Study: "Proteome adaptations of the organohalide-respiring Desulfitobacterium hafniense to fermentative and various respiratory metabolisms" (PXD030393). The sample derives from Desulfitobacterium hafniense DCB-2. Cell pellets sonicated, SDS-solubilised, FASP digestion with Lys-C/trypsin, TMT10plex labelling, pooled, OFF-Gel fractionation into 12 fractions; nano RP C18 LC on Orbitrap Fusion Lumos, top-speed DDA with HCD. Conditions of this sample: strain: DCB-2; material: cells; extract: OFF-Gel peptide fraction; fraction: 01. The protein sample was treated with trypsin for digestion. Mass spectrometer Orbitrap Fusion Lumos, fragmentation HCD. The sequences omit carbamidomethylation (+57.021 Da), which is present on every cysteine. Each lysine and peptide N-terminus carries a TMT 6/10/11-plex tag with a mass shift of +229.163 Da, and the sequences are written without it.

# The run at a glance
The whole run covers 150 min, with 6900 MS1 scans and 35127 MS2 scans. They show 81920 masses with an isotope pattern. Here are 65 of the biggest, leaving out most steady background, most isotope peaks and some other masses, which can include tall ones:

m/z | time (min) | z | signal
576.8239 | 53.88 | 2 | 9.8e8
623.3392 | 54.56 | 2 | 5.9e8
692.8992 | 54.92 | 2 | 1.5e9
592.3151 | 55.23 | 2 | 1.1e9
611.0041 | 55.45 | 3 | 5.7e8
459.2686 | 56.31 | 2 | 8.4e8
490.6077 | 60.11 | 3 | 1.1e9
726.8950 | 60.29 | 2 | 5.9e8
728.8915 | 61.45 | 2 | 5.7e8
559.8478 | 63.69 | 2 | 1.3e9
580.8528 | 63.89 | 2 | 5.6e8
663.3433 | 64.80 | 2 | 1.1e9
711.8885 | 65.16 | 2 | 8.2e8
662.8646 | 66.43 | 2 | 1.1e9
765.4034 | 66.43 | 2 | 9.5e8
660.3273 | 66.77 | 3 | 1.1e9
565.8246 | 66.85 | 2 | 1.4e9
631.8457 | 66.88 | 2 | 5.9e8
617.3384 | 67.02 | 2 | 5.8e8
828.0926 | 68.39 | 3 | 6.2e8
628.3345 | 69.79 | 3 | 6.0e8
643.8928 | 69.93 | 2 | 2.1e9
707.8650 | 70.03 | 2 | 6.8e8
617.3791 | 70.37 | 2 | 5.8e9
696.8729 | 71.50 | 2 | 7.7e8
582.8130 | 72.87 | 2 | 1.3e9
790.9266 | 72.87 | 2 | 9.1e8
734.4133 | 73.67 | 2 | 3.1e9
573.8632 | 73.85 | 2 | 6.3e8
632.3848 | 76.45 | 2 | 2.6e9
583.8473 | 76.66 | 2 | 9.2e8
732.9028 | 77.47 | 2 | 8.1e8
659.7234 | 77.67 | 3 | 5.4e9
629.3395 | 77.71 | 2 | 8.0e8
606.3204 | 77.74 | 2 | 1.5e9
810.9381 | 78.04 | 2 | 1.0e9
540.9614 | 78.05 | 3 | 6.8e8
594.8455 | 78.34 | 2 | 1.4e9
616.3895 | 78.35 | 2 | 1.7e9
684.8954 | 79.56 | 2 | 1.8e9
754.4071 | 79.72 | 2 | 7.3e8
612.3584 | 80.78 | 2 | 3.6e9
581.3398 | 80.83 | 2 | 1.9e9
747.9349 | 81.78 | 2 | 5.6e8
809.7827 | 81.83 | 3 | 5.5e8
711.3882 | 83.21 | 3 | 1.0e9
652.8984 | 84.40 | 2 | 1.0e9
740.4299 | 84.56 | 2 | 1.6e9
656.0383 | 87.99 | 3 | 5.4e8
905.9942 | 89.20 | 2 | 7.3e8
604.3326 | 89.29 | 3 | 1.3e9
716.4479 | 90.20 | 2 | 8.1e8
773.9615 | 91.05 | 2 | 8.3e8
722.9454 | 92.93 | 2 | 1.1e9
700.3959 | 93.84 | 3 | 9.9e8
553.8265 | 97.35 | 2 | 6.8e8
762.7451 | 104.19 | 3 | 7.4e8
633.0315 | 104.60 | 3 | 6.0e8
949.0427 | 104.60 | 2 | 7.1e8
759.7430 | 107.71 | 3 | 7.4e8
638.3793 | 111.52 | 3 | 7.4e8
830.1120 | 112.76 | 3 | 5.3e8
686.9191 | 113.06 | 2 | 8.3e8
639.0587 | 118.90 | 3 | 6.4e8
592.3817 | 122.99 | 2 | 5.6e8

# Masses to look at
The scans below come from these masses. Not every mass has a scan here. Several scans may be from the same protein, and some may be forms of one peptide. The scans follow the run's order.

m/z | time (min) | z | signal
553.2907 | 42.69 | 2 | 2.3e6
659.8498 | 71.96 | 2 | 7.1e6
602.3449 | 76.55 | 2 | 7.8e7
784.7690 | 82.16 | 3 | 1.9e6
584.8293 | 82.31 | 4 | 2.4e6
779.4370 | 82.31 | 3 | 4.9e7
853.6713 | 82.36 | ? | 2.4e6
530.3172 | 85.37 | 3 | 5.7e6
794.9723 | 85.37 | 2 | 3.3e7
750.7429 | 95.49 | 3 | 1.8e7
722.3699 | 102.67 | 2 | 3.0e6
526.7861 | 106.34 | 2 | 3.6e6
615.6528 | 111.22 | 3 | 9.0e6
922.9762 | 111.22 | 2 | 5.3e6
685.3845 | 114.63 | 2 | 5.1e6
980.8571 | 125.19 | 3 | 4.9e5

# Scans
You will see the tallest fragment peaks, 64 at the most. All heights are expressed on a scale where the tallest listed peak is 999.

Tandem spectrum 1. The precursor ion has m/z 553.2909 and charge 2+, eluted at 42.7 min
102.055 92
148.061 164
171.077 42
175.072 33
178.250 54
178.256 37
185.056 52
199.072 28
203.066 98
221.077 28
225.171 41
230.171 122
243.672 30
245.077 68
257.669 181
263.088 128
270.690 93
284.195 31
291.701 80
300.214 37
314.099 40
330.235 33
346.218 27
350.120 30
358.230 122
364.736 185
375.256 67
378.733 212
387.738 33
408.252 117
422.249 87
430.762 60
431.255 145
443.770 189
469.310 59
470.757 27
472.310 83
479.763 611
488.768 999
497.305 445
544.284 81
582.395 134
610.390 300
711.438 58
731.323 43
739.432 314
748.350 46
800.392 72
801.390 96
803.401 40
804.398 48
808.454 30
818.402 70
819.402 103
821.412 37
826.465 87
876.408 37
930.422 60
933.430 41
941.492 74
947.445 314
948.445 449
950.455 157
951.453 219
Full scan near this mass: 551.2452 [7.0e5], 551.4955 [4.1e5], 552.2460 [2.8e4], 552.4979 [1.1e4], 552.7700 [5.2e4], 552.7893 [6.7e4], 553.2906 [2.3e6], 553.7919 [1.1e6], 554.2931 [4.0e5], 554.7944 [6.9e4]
Candidate sequences: {"QRIESDE": "95%"}
From: UTP--glucose-1-phosphate uridylyltransferase (Dhaf_4514, B8FWL7)
Peak assignments:
  479.76 b6^2
  497.31 b2-NH3
  739.43 b4-NH3
  610.39 b3-NH3
  378.73 b4^2
  148.06 y1
  263.09 y2
  358.23 b1
  230.17 intact tag
  102.06 immonium E
  422.25 b5^2
  826.47 b5-NH3
  544.28 prec-H2O^2
  941.49 b6-NH3
  245.08 y2-H2O
  748.35 y6
  731.32 y6-NH3
  330.24 a1
  350.12 y3
  470.76 b6-H2O^2

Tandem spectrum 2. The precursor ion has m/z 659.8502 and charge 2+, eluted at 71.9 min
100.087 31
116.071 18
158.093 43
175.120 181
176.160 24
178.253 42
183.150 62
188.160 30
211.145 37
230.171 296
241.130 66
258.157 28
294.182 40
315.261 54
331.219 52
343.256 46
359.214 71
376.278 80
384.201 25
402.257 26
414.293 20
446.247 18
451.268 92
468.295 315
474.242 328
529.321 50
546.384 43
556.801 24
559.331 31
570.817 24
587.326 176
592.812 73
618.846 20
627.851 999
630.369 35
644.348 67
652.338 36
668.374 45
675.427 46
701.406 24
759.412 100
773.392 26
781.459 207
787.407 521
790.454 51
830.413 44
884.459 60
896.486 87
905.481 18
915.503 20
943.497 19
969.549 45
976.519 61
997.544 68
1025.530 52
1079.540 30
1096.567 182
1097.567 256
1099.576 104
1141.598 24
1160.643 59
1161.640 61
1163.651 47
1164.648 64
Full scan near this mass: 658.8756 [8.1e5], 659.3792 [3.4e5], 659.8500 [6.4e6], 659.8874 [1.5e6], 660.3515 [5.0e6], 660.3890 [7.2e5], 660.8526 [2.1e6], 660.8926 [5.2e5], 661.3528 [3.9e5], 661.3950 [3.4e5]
Candidate sequences: {"EDLAEPLM(+15.99)R": "99%"}
From: UTP--glucose-1-phosphate uridylyltransferase (Dhaf_4514, B8FWL7)
Peak assignments:
  627.85 prec-CH4SO^2
  787.41 b5
  474.24 b2
  468.30 y4-CH4SO
  230.17 intact tag
  781.46 y7-CH4SO
  175.12 y1
  587.33 b3
  759.41 a5
  896.49 y8-CH4SO
  359.21 b1
  997.54 b7
  884.46 b6
  331.22 a1
  668.37 y6-CH4SO
  969.55 a7
  158.09 y1-NH3
  559.33 a3
  258.16 y2-CH4SO
  446.25 a2

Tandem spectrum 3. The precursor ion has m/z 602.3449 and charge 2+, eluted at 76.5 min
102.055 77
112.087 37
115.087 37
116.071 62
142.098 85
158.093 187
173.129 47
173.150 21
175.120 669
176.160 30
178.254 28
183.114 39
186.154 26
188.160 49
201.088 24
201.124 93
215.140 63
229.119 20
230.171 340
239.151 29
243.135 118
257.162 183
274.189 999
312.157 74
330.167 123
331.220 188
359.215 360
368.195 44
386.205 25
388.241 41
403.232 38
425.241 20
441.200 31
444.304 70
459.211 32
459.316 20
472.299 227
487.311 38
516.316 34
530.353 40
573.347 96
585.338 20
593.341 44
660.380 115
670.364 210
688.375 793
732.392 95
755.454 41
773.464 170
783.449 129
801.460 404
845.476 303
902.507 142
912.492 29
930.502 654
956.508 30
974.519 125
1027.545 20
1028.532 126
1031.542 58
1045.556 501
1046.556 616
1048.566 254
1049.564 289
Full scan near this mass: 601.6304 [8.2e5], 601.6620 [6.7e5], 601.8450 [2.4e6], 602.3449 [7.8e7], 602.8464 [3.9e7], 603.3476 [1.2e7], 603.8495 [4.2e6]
Candidate sequences: {"ELESLEVR": "99%"}
From: Peptide chain release factor 2 (prfB, B8FYY9)
Peak assignments:
  274.19 y2
  688.38 b4
  175.12 y1
  930.50 b6
  801.46 b5
  359.22 b1
  230.17 intact tag
  845.48 y7
  472.30 b2
  670.36 b4-H2O
  331.22 a1
  158.09 y1-NH3
  257.16 y2-NH3
  773.46 a5
  902.51 a6
  783.45 b5-H2O
  330.17 int(LES)
  243.14 int(LE)
  660.38 a4
  573.35 a3
  732.39 y6
  201.12 int(SL)
  102.06 immonium E
  312.16 int(LES-H2O)
  444.30 a2
  215.14 int(LE-CO)
  173.13 int(SL-CO)
  593.34 prec-H2O^2
  183.11 int(SL-H2O)
  403.23 y3
  112.09 immonium R-NH3
  516.32 y4
  459.21 int(ESLE)
  912.49 b6-H2O
  386.21 y3-NH3
  585.34 y5-H2O
  229.12 int(EV)

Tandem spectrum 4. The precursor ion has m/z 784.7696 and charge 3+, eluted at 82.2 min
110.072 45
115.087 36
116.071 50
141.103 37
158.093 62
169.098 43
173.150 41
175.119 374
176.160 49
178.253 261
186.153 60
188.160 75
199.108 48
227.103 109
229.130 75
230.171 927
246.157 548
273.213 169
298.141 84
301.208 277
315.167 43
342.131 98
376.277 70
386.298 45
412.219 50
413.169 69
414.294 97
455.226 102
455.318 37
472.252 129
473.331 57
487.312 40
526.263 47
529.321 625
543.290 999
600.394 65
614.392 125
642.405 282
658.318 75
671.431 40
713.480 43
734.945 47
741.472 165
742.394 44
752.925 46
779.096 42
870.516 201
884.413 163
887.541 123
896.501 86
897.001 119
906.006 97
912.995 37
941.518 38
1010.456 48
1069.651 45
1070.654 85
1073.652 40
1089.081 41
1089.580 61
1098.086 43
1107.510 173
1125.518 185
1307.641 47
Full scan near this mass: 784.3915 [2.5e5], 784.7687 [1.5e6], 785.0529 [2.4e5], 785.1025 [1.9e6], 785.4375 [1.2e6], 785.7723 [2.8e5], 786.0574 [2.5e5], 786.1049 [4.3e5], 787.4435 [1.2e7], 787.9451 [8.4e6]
Candidate sequences: {"ALDLVEKP(+15.99)QPEDAPEAR": "70%"}
From: UTP--glucose-1-phosphate uridylyltransferase (Dhaf_4514, B8FWL7), if the peptide is right
Peak assignments:
  543.29 y5
  230.17 intact tag
  529.32 b3
  246.16 y2
  175.12 y1
  642.41 b4
  301.21 b1
  870.52 b6
  1125.52 y10
  1107.51 y10-H2O
  273.21 a1
  741.47 b5
  884.41 y8
  472.25 y4
  614.39 b7^2
  897.00 b12-NH3^2
  227.10 int(PE)
  455.23 y4-NH3
  342.13 int(PED)
  414.29 b2
  896.50 b12-H2O^2
  298.14 int(APE)
  229.13 y2-NH3
  658.32 y6
  413.17 int(PEDA)
  158.09 y1-NH3
  199.11 int(PE-CO)
  734.95 b9^2
  526.26 y5-NH3
  386.30 a2
  169.10 int(AP)
  713.48 a5
  779.10 prec-NH3^3
  487.31 int(EK)
  141.10 int(AP-CO)

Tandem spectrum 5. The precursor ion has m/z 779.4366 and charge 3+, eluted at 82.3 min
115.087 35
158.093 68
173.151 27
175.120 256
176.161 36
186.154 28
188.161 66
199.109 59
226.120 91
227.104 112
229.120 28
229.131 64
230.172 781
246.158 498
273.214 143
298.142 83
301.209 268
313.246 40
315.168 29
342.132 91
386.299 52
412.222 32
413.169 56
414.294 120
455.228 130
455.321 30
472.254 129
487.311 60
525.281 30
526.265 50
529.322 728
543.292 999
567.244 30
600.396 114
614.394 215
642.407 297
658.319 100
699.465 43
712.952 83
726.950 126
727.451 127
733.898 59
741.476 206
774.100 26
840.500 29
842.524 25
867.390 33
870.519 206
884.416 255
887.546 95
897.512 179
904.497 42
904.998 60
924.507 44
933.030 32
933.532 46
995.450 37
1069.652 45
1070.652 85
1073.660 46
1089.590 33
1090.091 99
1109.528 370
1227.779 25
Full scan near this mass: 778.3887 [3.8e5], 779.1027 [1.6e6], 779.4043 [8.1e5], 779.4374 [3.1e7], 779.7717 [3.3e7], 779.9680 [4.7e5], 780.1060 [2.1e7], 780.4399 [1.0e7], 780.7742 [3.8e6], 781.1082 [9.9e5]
Candidate sequences: {"ALDLVEKPQPEDAPEAR": "99%"}
From: UTP--glucose-1-phosphate uridylyltransferase (Dhaf_4514, B8FWL7)
Peak assignments:
  543.29 y5
  230.17 intact tag
  529.32 b3
  246.16 y2
  1109.53 y10
  642.41 b4
  301.21 b1
  175.12 y1
  884.42 y8
  614.39 b7^2
  870.52 b6
  741.48 b5
  897.51 b12^2
  273.21 a1
  455.23 y4-NH3
  472.25 y4
  727.45 b9^2 isotope
  726.95 b9^2
  414.29 b2
  227.10 int(PE)
  658.32 y6
  226.12 int(PQ)
  342.13 int(PED)
  298.14 int(APE)
  158.09 y1-NH3
  229.13 y2-NH3
  487.31 int(EK)
  905.00 y14^2 isotope
  733.90 y11^2
  199.11 int(PE-CO)
  413.17 int(PEDA)
  386.30 a2
  526.27 y5-NH3
  933.53 b13^2 isotope
  699.47 int(LVEK)
  904.50 y14^2
  995.45 y9-NH3
  867.39 y8-NH3
  933.03 b13^2
  525.28 y5-H2O
  567.24 int(PQPED)
  455.32 int(KP)
  229.12 int(LD)
  842.52 a6
  1227.78 b7

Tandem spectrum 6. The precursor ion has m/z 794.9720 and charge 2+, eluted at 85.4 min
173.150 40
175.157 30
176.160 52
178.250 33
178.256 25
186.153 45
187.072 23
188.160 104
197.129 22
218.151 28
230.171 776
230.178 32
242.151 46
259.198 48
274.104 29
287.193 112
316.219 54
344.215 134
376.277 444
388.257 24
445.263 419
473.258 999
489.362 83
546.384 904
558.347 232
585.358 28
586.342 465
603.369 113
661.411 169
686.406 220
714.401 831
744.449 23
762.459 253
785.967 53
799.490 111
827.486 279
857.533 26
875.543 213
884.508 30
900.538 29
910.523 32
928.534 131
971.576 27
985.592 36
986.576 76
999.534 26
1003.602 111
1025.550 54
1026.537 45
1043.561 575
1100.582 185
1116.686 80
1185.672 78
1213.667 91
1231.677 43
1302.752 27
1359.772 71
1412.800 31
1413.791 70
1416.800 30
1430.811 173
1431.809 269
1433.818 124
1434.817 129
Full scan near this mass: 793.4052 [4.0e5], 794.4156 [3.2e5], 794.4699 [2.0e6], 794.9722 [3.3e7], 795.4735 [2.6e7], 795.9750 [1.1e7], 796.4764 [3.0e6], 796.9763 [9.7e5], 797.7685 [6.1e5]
Candidate sequences: {"GGEIQLTDGLK": "99%"}
From: UTP--glucose-1-phosphate uridylyltransferase (Dhaf_4514, B8FWL7)
Peak assignments:
  473.26 b3
  546.38 y3
  714.40 b5
  230.17 intact tag
  1043.56 b8
  586.34 b4
  376.28 y1
  445.26 a3
  827.49 b6
  762.46 y5
  558.35 a4
  686.41 a5
  875.54 y6
  1100.58 b9
  661.41 y4
  344.22 b2
  928.53 b7
  287.19 b1
  799.49 a6
  1003.60 y7
  1213.67 b10
  489.36 y2
  1116.69 y8
  1185.67 a10
  986.58 y7-NH3
  1025.55 b8-H2O
  316.22 a2
  785.97 prec-H2O^2
  259.20 a1
  242.15 int(IQ)
  1026.54 b8-NH3
  985.59 y7-H2O
  910.52 b7-H2O
  274.10 int(TDG)
  900.54 a7
  1302.75 y10
  857.53 y6-H2O
  187.07 int(GE)
  744.45 y5-H2O

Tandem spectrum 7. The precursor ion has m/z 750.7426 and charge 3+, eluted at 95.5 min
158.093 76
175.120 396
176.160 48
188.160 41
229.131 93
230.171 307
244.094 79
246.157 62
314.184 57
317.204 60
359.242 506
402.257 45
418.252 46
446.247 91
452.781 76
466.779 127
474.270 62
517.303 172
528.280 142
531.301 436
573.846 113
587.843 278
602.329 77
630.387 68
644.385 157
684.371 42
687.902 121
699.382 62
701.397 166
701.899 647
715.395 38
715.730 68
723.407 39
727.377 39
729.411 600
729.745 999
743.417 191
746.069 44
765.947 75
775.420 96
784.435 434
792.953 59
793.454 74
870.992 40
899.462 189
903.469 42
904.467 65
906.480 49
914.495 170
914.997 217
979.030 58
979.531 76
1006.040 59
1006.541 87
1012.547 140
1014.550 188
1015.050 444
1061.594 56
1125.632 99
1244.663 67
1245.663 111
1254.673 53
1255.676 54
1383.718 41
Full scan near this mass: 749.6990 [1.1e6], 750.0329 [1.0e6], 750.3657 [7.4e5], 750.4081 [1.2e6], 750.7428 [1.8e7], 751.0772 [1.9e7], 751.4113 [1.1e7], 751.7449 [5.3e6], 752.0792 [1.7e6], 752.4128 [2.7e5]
Candidate sequences: {"SEKEELLDM(+15.99)VQDIAR": "99%"}
From: UTP--glucose-1-phosphate uridylyltransferase (Dhaf_4514, B8FWL7)
Peak assignments:
  729.75 prec-CH4SO^3 isotope
  701.90 b8^2
  729.41 prec-CH4SO^3
  359.24 y3
  531.30 b5^2
  784.44 y7-CH4SO
  175.12 y1
  230.17 intact tag
  587.84 b6^2
  899.46 y8-CH4SO
  701.40 y6
  644.39 b7^2
  1012.55 y9-CH4SO
  466.78 b4^2
  1125.63 y10-CH4SO
  775.42 b9^2
  229.13 y2-NH3
  446.25 b2
  602.33 y5
  158.09 y1-NH3
  246.16 y2
  474.27 y4
  317.20 b1
  1061.59 b5
  1255.68 y11-CH4SO isotope
  1254.67 y11-CH4SO
  418.25 a2
  402.26 b3^2
  684.37 y6-NH3
  1383.72 y12-CH4SO

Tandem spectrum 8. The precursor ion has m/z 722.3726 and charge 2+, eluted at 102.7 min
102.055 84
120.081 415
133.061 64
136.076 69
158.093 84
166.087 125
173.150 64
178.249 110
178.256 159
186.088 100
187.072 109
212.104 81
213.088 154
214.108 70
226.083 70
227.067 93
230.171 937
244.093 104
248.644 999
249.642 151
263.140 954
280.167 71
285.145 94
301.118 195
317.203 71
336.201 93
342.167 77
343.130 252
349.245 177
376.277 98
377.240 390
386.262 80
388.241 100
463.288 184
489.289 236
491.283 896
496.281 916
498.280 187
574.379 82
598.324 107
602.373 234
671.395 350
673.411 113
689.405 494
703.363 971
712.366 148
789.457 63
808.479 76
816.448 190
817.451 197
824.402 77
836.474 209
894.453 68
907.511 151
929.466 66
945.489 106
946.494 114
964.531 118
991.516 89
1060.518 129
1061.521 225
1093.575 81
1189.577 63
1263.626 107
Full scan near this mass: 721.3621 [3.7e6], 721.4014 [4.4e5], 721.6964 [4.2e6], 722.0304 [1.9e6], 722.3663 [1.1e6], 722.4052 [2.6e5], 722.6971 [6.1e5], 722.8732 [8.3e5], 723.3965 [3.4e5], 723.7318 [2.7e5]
Candidate sequences: {"SATLSFAGENAF": "99%"}
From: Peptide chain release factor 2 (prfB, B8FYY9)
Peak assignments:
  230.17 intact tag
  689.41 b5
  120.08 immonium F
  671.40 b5-H2O
  489.29 b3
  602.37 b4
  836.47 b6
  907.51 b7
  166.09 y1
  964.53 b8
  388.24 b2
  102.06 immonium E
  574.38 a4
  1093.58 b9
  808.48 a6
  317.20 b1

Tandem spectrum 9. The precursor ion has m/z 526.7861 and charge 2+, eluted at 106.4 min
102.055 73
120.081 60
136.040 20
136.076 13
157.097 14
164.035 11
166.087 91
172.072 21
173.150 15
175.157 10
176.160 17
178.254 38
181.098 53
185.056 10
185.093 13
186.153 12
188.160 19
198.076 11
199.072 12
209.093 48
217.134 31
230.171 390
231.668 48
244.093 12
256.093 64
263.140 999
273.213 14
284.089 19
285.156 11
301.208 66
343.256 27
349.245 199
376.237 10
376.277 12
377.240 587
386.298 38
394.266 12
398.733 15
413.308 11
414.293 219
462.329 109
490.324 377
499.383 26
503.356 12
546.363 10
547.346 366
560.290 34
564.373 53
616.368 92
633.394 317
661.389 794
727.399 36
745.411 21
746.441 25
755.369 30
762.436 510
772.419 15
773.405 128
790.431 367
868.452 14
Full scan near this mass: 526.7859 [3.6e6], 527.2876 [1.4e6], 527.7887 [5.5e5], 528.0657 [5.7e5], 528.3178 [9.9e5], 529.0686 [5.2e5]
Candidate sequences: {"FIGNEPF": "98%"}
From: UTP--glucose-1-phosphate uridylyltransferase (Dhaf_4514, B8FWL7)
Peak assignments:
  263.14 y2
  661.39 b4
  377.24 b1
  762.44 a5
  230.17 intact tag
  490.32 b2
  790.43 b5
  547.35 b3
  633.39 a4
  349.25 a1
  773.41 b5-NH3
  462.33 a2
  166.09 y1
  102.06 immonium E
  120.08 immonium F
  172.07 int(GN)
  772.42 b5-H2O
  244.09 int(NE)
  285.16 int(IGN)

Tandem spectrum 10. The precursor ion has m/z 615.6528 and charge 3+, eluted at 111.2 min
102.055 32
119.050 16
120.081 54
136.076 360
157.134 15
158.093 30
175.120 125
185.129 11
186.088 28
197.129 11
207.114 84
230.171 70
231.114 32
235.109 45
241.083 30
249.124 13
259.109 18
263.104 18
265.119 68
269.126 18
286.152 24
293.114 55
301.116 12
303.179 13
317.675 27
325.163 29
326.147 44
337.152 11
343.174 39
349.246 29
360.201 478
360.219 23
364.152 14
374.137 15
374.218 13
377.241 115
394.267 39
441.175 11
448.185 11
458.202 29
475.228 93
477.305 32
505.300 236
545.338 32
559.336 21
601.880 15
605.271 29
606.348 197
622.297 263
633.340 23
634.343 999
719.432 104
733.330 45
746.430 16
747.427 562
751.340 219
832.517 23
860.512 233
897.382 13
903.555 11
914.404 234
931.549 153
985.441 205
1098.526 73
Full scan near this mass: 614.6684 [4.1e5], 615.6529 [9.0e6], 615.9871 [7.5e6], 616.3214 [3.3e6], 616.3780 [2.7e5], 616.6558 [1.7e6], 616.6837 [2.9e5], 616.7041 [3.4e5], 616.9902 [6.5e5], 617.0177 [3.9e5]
Candidate sequences: {"FQEILAYEFDGQR": "99%"}
From: UTP--glucose-1-phosphate uridylyltransferase (Dhaf_4514, B8FWL7)
Peak assignments:
  634.34 b3
  747.43 b4
  360.20 y3
  136.08 immonium Y
  622.30 y5
  505.30 b2
  914.40 y7
  860.51 b5
  751.34 y6
  985.44 y8
  606.35 a3
  931.55 b6
  175.12 y1
  377.24 b1
  719.43 a4
  475.23 y4
  207.11 int(AY-CO)
  1098.53 y9
  230.17 intact tag
  265.12 int(YE-CO)
  293.11 int(YE)
  120.08 immonium F
  235.11 int(AY)
  733.33 y6-H2O
  343.17 y3-NH3
  477.31 a2
  102.06 immonium E
  158.09 y1-NH3
  458.20 y4-NH3
  349.25 a1
  605.27 y5-NH3
  186.09 int(GQ)
  286.15 y2-NH3
  832.52 a5
  263.10 int(FD)
  157.13 int(LA-CO)
  364.15 int(AYE)
  303.18 y2
  897.38 y7-NH3
  301.12 int(DGQ)
  448.19 int(FDGQ)
  185.13 int(LA)
  903.56 a6

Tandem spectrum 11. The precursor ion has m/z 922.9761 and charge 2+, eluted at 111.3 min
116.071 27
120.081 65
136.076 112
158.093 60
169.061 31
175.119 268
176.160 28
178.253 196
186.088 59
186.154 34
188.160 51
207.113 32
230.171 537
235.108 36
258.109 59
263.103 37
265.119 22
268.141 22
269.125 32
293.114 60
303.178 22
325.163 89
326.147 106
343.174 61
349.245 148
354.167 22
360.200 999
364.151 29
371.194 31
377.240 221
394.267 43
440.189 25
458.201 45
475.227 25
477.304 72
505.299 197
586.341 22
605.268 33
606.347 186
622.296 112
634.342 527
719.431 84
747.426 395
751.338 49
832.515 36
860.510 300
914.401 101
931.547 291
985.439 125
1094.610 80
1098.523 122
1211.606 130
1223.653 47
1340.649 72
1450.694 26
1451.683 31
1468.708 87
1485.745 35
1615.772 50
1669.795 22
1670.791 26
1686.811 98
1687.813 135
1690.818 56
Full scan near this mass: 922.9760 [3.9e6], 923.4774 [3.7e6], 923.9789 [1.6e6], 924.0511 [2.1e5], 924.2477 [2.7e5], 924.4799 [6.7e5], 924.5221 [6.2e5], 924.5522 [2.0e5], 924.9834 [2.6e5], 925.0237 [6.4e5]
The same neutral mass as scan 10, at another charge and at about the same time. Shared peaks include that scan's y2, y3, y4, y5, y6, y7, y8 and y9.
Candidate sequences: {"FQEILAYEFDGQR": "99%"}
From: UTP--glucose-1-phosphate uridylyltransferase (Dhaf_4514, B8FWL7)
Peak assignments:
  360.20 y3
  230.17 intact tag
  634.34 b3
  747.43 b4
  860.51 b5
  931.55 b6
  175.12 y1
  377.24 b1
  505.30 b2
  606.35 a3
  349.25 a1
  1211.61 y10
  985.44 y8
  1098.52 y9
  622.30 y5
  136.08 immonium Y
  914.40 y7
  1468.71 y12
  719.43 a4
  1094.61 b7
  1340.65 y11
  477.30 a2
  120.08 immonium F
  343.17 y3-NH3
  158.09 y1-NH3
  293.11 int(YE)
  258.11 int(QE)
  186.09 int(GQ)
  751.34 y6
  1223.65 b8
  458.20 y4-NH3
  263.10 int(FD)
  235.11 int(AY)
  832.52 a5
  1485.75 b10
  605.27 y5-NH3
  207.11 int(AY-CO)
  371.19 int(QEI)
  1451.68 y12-NH3
  364.15 int(AYE)
  1450.69 y12-H2O
  475.23 y4
  303.18 y2
  265.12 int(YE-CO)

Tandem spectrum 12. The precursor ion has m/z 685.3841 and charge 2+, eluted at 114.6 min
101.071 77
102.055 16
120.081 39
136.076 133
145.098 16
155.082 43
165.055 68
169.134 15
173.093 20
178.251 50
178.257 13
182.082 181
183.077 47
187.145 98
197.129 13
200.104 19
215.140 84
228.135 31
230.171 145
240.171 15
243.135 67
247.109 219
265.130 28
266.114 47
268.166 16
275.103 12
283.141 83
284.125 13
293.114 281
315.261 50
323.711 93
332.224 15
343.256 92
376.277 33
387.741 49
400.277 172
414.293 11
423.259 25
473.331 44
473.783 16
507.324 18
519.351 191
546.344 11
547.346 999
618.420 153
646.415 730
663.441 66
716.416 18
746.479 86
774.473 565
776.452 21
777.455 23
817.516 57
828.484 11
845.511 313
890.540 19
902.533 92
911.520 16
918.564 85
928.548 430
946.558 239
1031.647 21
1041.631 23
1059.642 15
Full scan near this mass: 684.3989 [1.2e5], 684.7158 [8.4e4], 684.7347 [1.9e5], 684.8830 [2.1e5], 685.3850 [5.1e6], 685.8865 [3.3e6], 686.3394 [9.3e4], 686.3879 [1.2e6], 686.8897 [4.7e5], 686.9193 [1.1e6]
Candidate sequences: {"LGFVQATIEY": "99%"}
From: UTP--glucose-1-phosphate uridylyltransferase (Dhaf_4514, B8FWL7)
Peak assignments:
  547.35 b3
  646.42 b4
  774.47 b5
  928.55 b7-H2O
  845.51 b6
  293.11 y2-H2O
  946.56 b7
  519.35 a3
  182.08 y1
  400.28 b2
  618.42 a4
  230.17 intact tag
  136.08 immonium Y
  187.15 int(TI-CO)
  343.26 b1
  746.48 a5
  918.56 a7
  215.14 int(TI)
  101.07 immonium Q
  243.14 int(IE)
  817.52 a6
  315.26 a1
  155.08 int(AT-H2O)
  120.08 immonium F
  228.14 int(VQ)
  1041.63 b8-H2O
  1031.65 a8
  173.09 int(AT)
  200.10 int(QA)
  145.10 int(AT-CO)
  102.06 immonium E
  1059.64 b8
  197.13 int(TI-H2O)
  828.48 b6-NH3

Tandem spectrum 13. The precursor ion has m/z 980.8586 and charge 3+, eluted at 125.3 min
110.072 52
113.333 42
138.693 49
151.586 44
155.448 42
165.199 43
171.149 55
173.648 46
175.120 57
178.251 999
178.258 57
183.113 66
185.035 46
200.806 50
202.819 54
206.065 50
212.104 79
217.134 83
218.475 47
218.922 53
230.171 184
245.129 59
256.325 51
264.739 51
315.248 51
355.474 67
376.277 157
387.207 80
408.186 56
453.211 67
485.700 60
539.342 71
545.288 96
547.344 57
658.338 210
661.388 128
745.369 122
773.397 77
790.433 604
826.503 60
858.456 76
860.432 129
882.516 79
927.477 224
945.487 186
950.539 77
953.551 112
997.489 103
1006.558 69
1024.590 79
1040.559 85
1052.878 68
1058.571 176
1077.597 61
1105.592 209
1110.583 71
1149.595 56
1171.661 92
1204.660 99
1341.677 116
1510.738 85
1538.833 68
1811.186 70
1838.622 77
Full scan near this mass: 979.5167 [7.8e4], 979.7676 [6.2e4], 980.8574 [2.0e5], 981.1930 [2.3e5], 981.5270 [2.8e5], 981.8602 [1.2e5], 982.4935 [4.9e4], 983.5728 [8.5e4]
Against scan 9, this peptide measures about 1888.00 Da heavier. The peaks in common include that scan's b3, b4 and b5.
Candidate sequences: {"FIGNEPFAVLLGDDIIHSEVPCLR": "99%"}
From: UTP--glucose-1-phosphate uridylyltransferase (Dhaf_4514, B8FWL7)
Peak assignments:
  790.43 b5
  1105.59 b8
  230.17 intact tag
  860.43 y7
  661.39 b4
  997.49 y8
  1204.66 b9
  545.29 y4
  1510.74 y13
  387.21 y6^2
  773.40 y6
  1110.58 y9
  453.21 int(HSEV)
  1077.60 a8
  175.12 y1
  547.34 b3
  110.07 immonium H

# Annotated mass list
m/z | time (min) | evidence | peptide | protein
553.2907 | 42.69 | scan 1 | QRIESDE | UTP--glucose-1-phosphate uridylyltransferase (B8FWL7)
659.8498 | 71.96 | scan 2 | EDLAEPLM(+15.99)R | UTP--glucose-1-phosphate uridylyltransferase (B8FWL7)
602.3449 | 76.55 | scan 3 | ELESLEVR | prfB
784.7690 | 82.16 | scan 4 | ALDLVEKP(+15.99)QPEDAPEAR (uncertain) | UTP--glucose-1-phosphate uridylyltransferase (B8FWL7), if the peptide is right
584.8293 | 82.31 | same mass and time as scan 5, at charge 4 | ALDLVEKPQPEDAPEAR | UTP--glucose-1-phosphate uridylyltransferase (B8FWL7)
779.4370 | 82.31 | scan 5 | ALDLVEKPQPEDAPEAR | UTP--glucose-1-phosphate uridylyltransferase (B8FWL7)
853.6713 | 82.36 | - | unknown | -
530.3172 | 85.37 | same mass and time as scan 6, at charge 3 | GGEIQLTDGLK | UTP--glucose-1-phosphate uridylyltransferase (B8FWL7)
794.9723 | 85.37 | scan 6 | GGEIQLTDGLK | UTP--glucose-1-phosphate uridylyltransferase (B8FWL7)
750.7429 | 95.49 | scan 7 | SEKEELLDM(+15.99)VQDIAR | UTP--glucose-1-phosphate uridylyltransferase (B8FWL7)
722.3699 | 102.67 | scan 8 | SATLSFAGENAF | prfB
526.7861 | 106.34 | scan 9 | FIGNEPF | UTP--glucose-1-phosphate uridylyltransferase (B8FWL7)
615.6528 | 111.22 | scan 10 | FQEILAYEFDGQR | UTP--glucose-1-phosphate uridylyltransferase (B8FWL7)
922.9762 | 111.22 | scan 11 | FQEILAYEFDGQR | UTP--glucose-1-phosphate uridylyltransferase (B8FWL7)
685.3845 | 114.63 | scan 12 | LGFVQATIEY | UTP--glucose-1-phosphate uridylyltransferase (B8FWL7)
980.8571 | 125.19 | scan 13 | FIGNEPFAVLLGDDIIHSEVPCLR | UTP--glucose-1-phosphate uridylyltransferase (B8FWL7)

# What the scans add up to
- Scans 1, 2, 5, 6, 7, 9, 10, 11, 12 and 13: 9 peptides of UTP--glucose-1-phosphate uridylyltransferase (Dhaf_4514, B8FWL7). These scans cover residues 83-97, 122-145, 187-203, 228-238, 243-255, 262-271, 276-284 and 288-294 of its 294 residues. Scan 4 may belong here too.
- Scans 3 and 8: 2 peptides of Peptide chain release factor 2 (prfB, B8FYY9). These scans cover residues 8-15 and 176-187 of its 368 residues.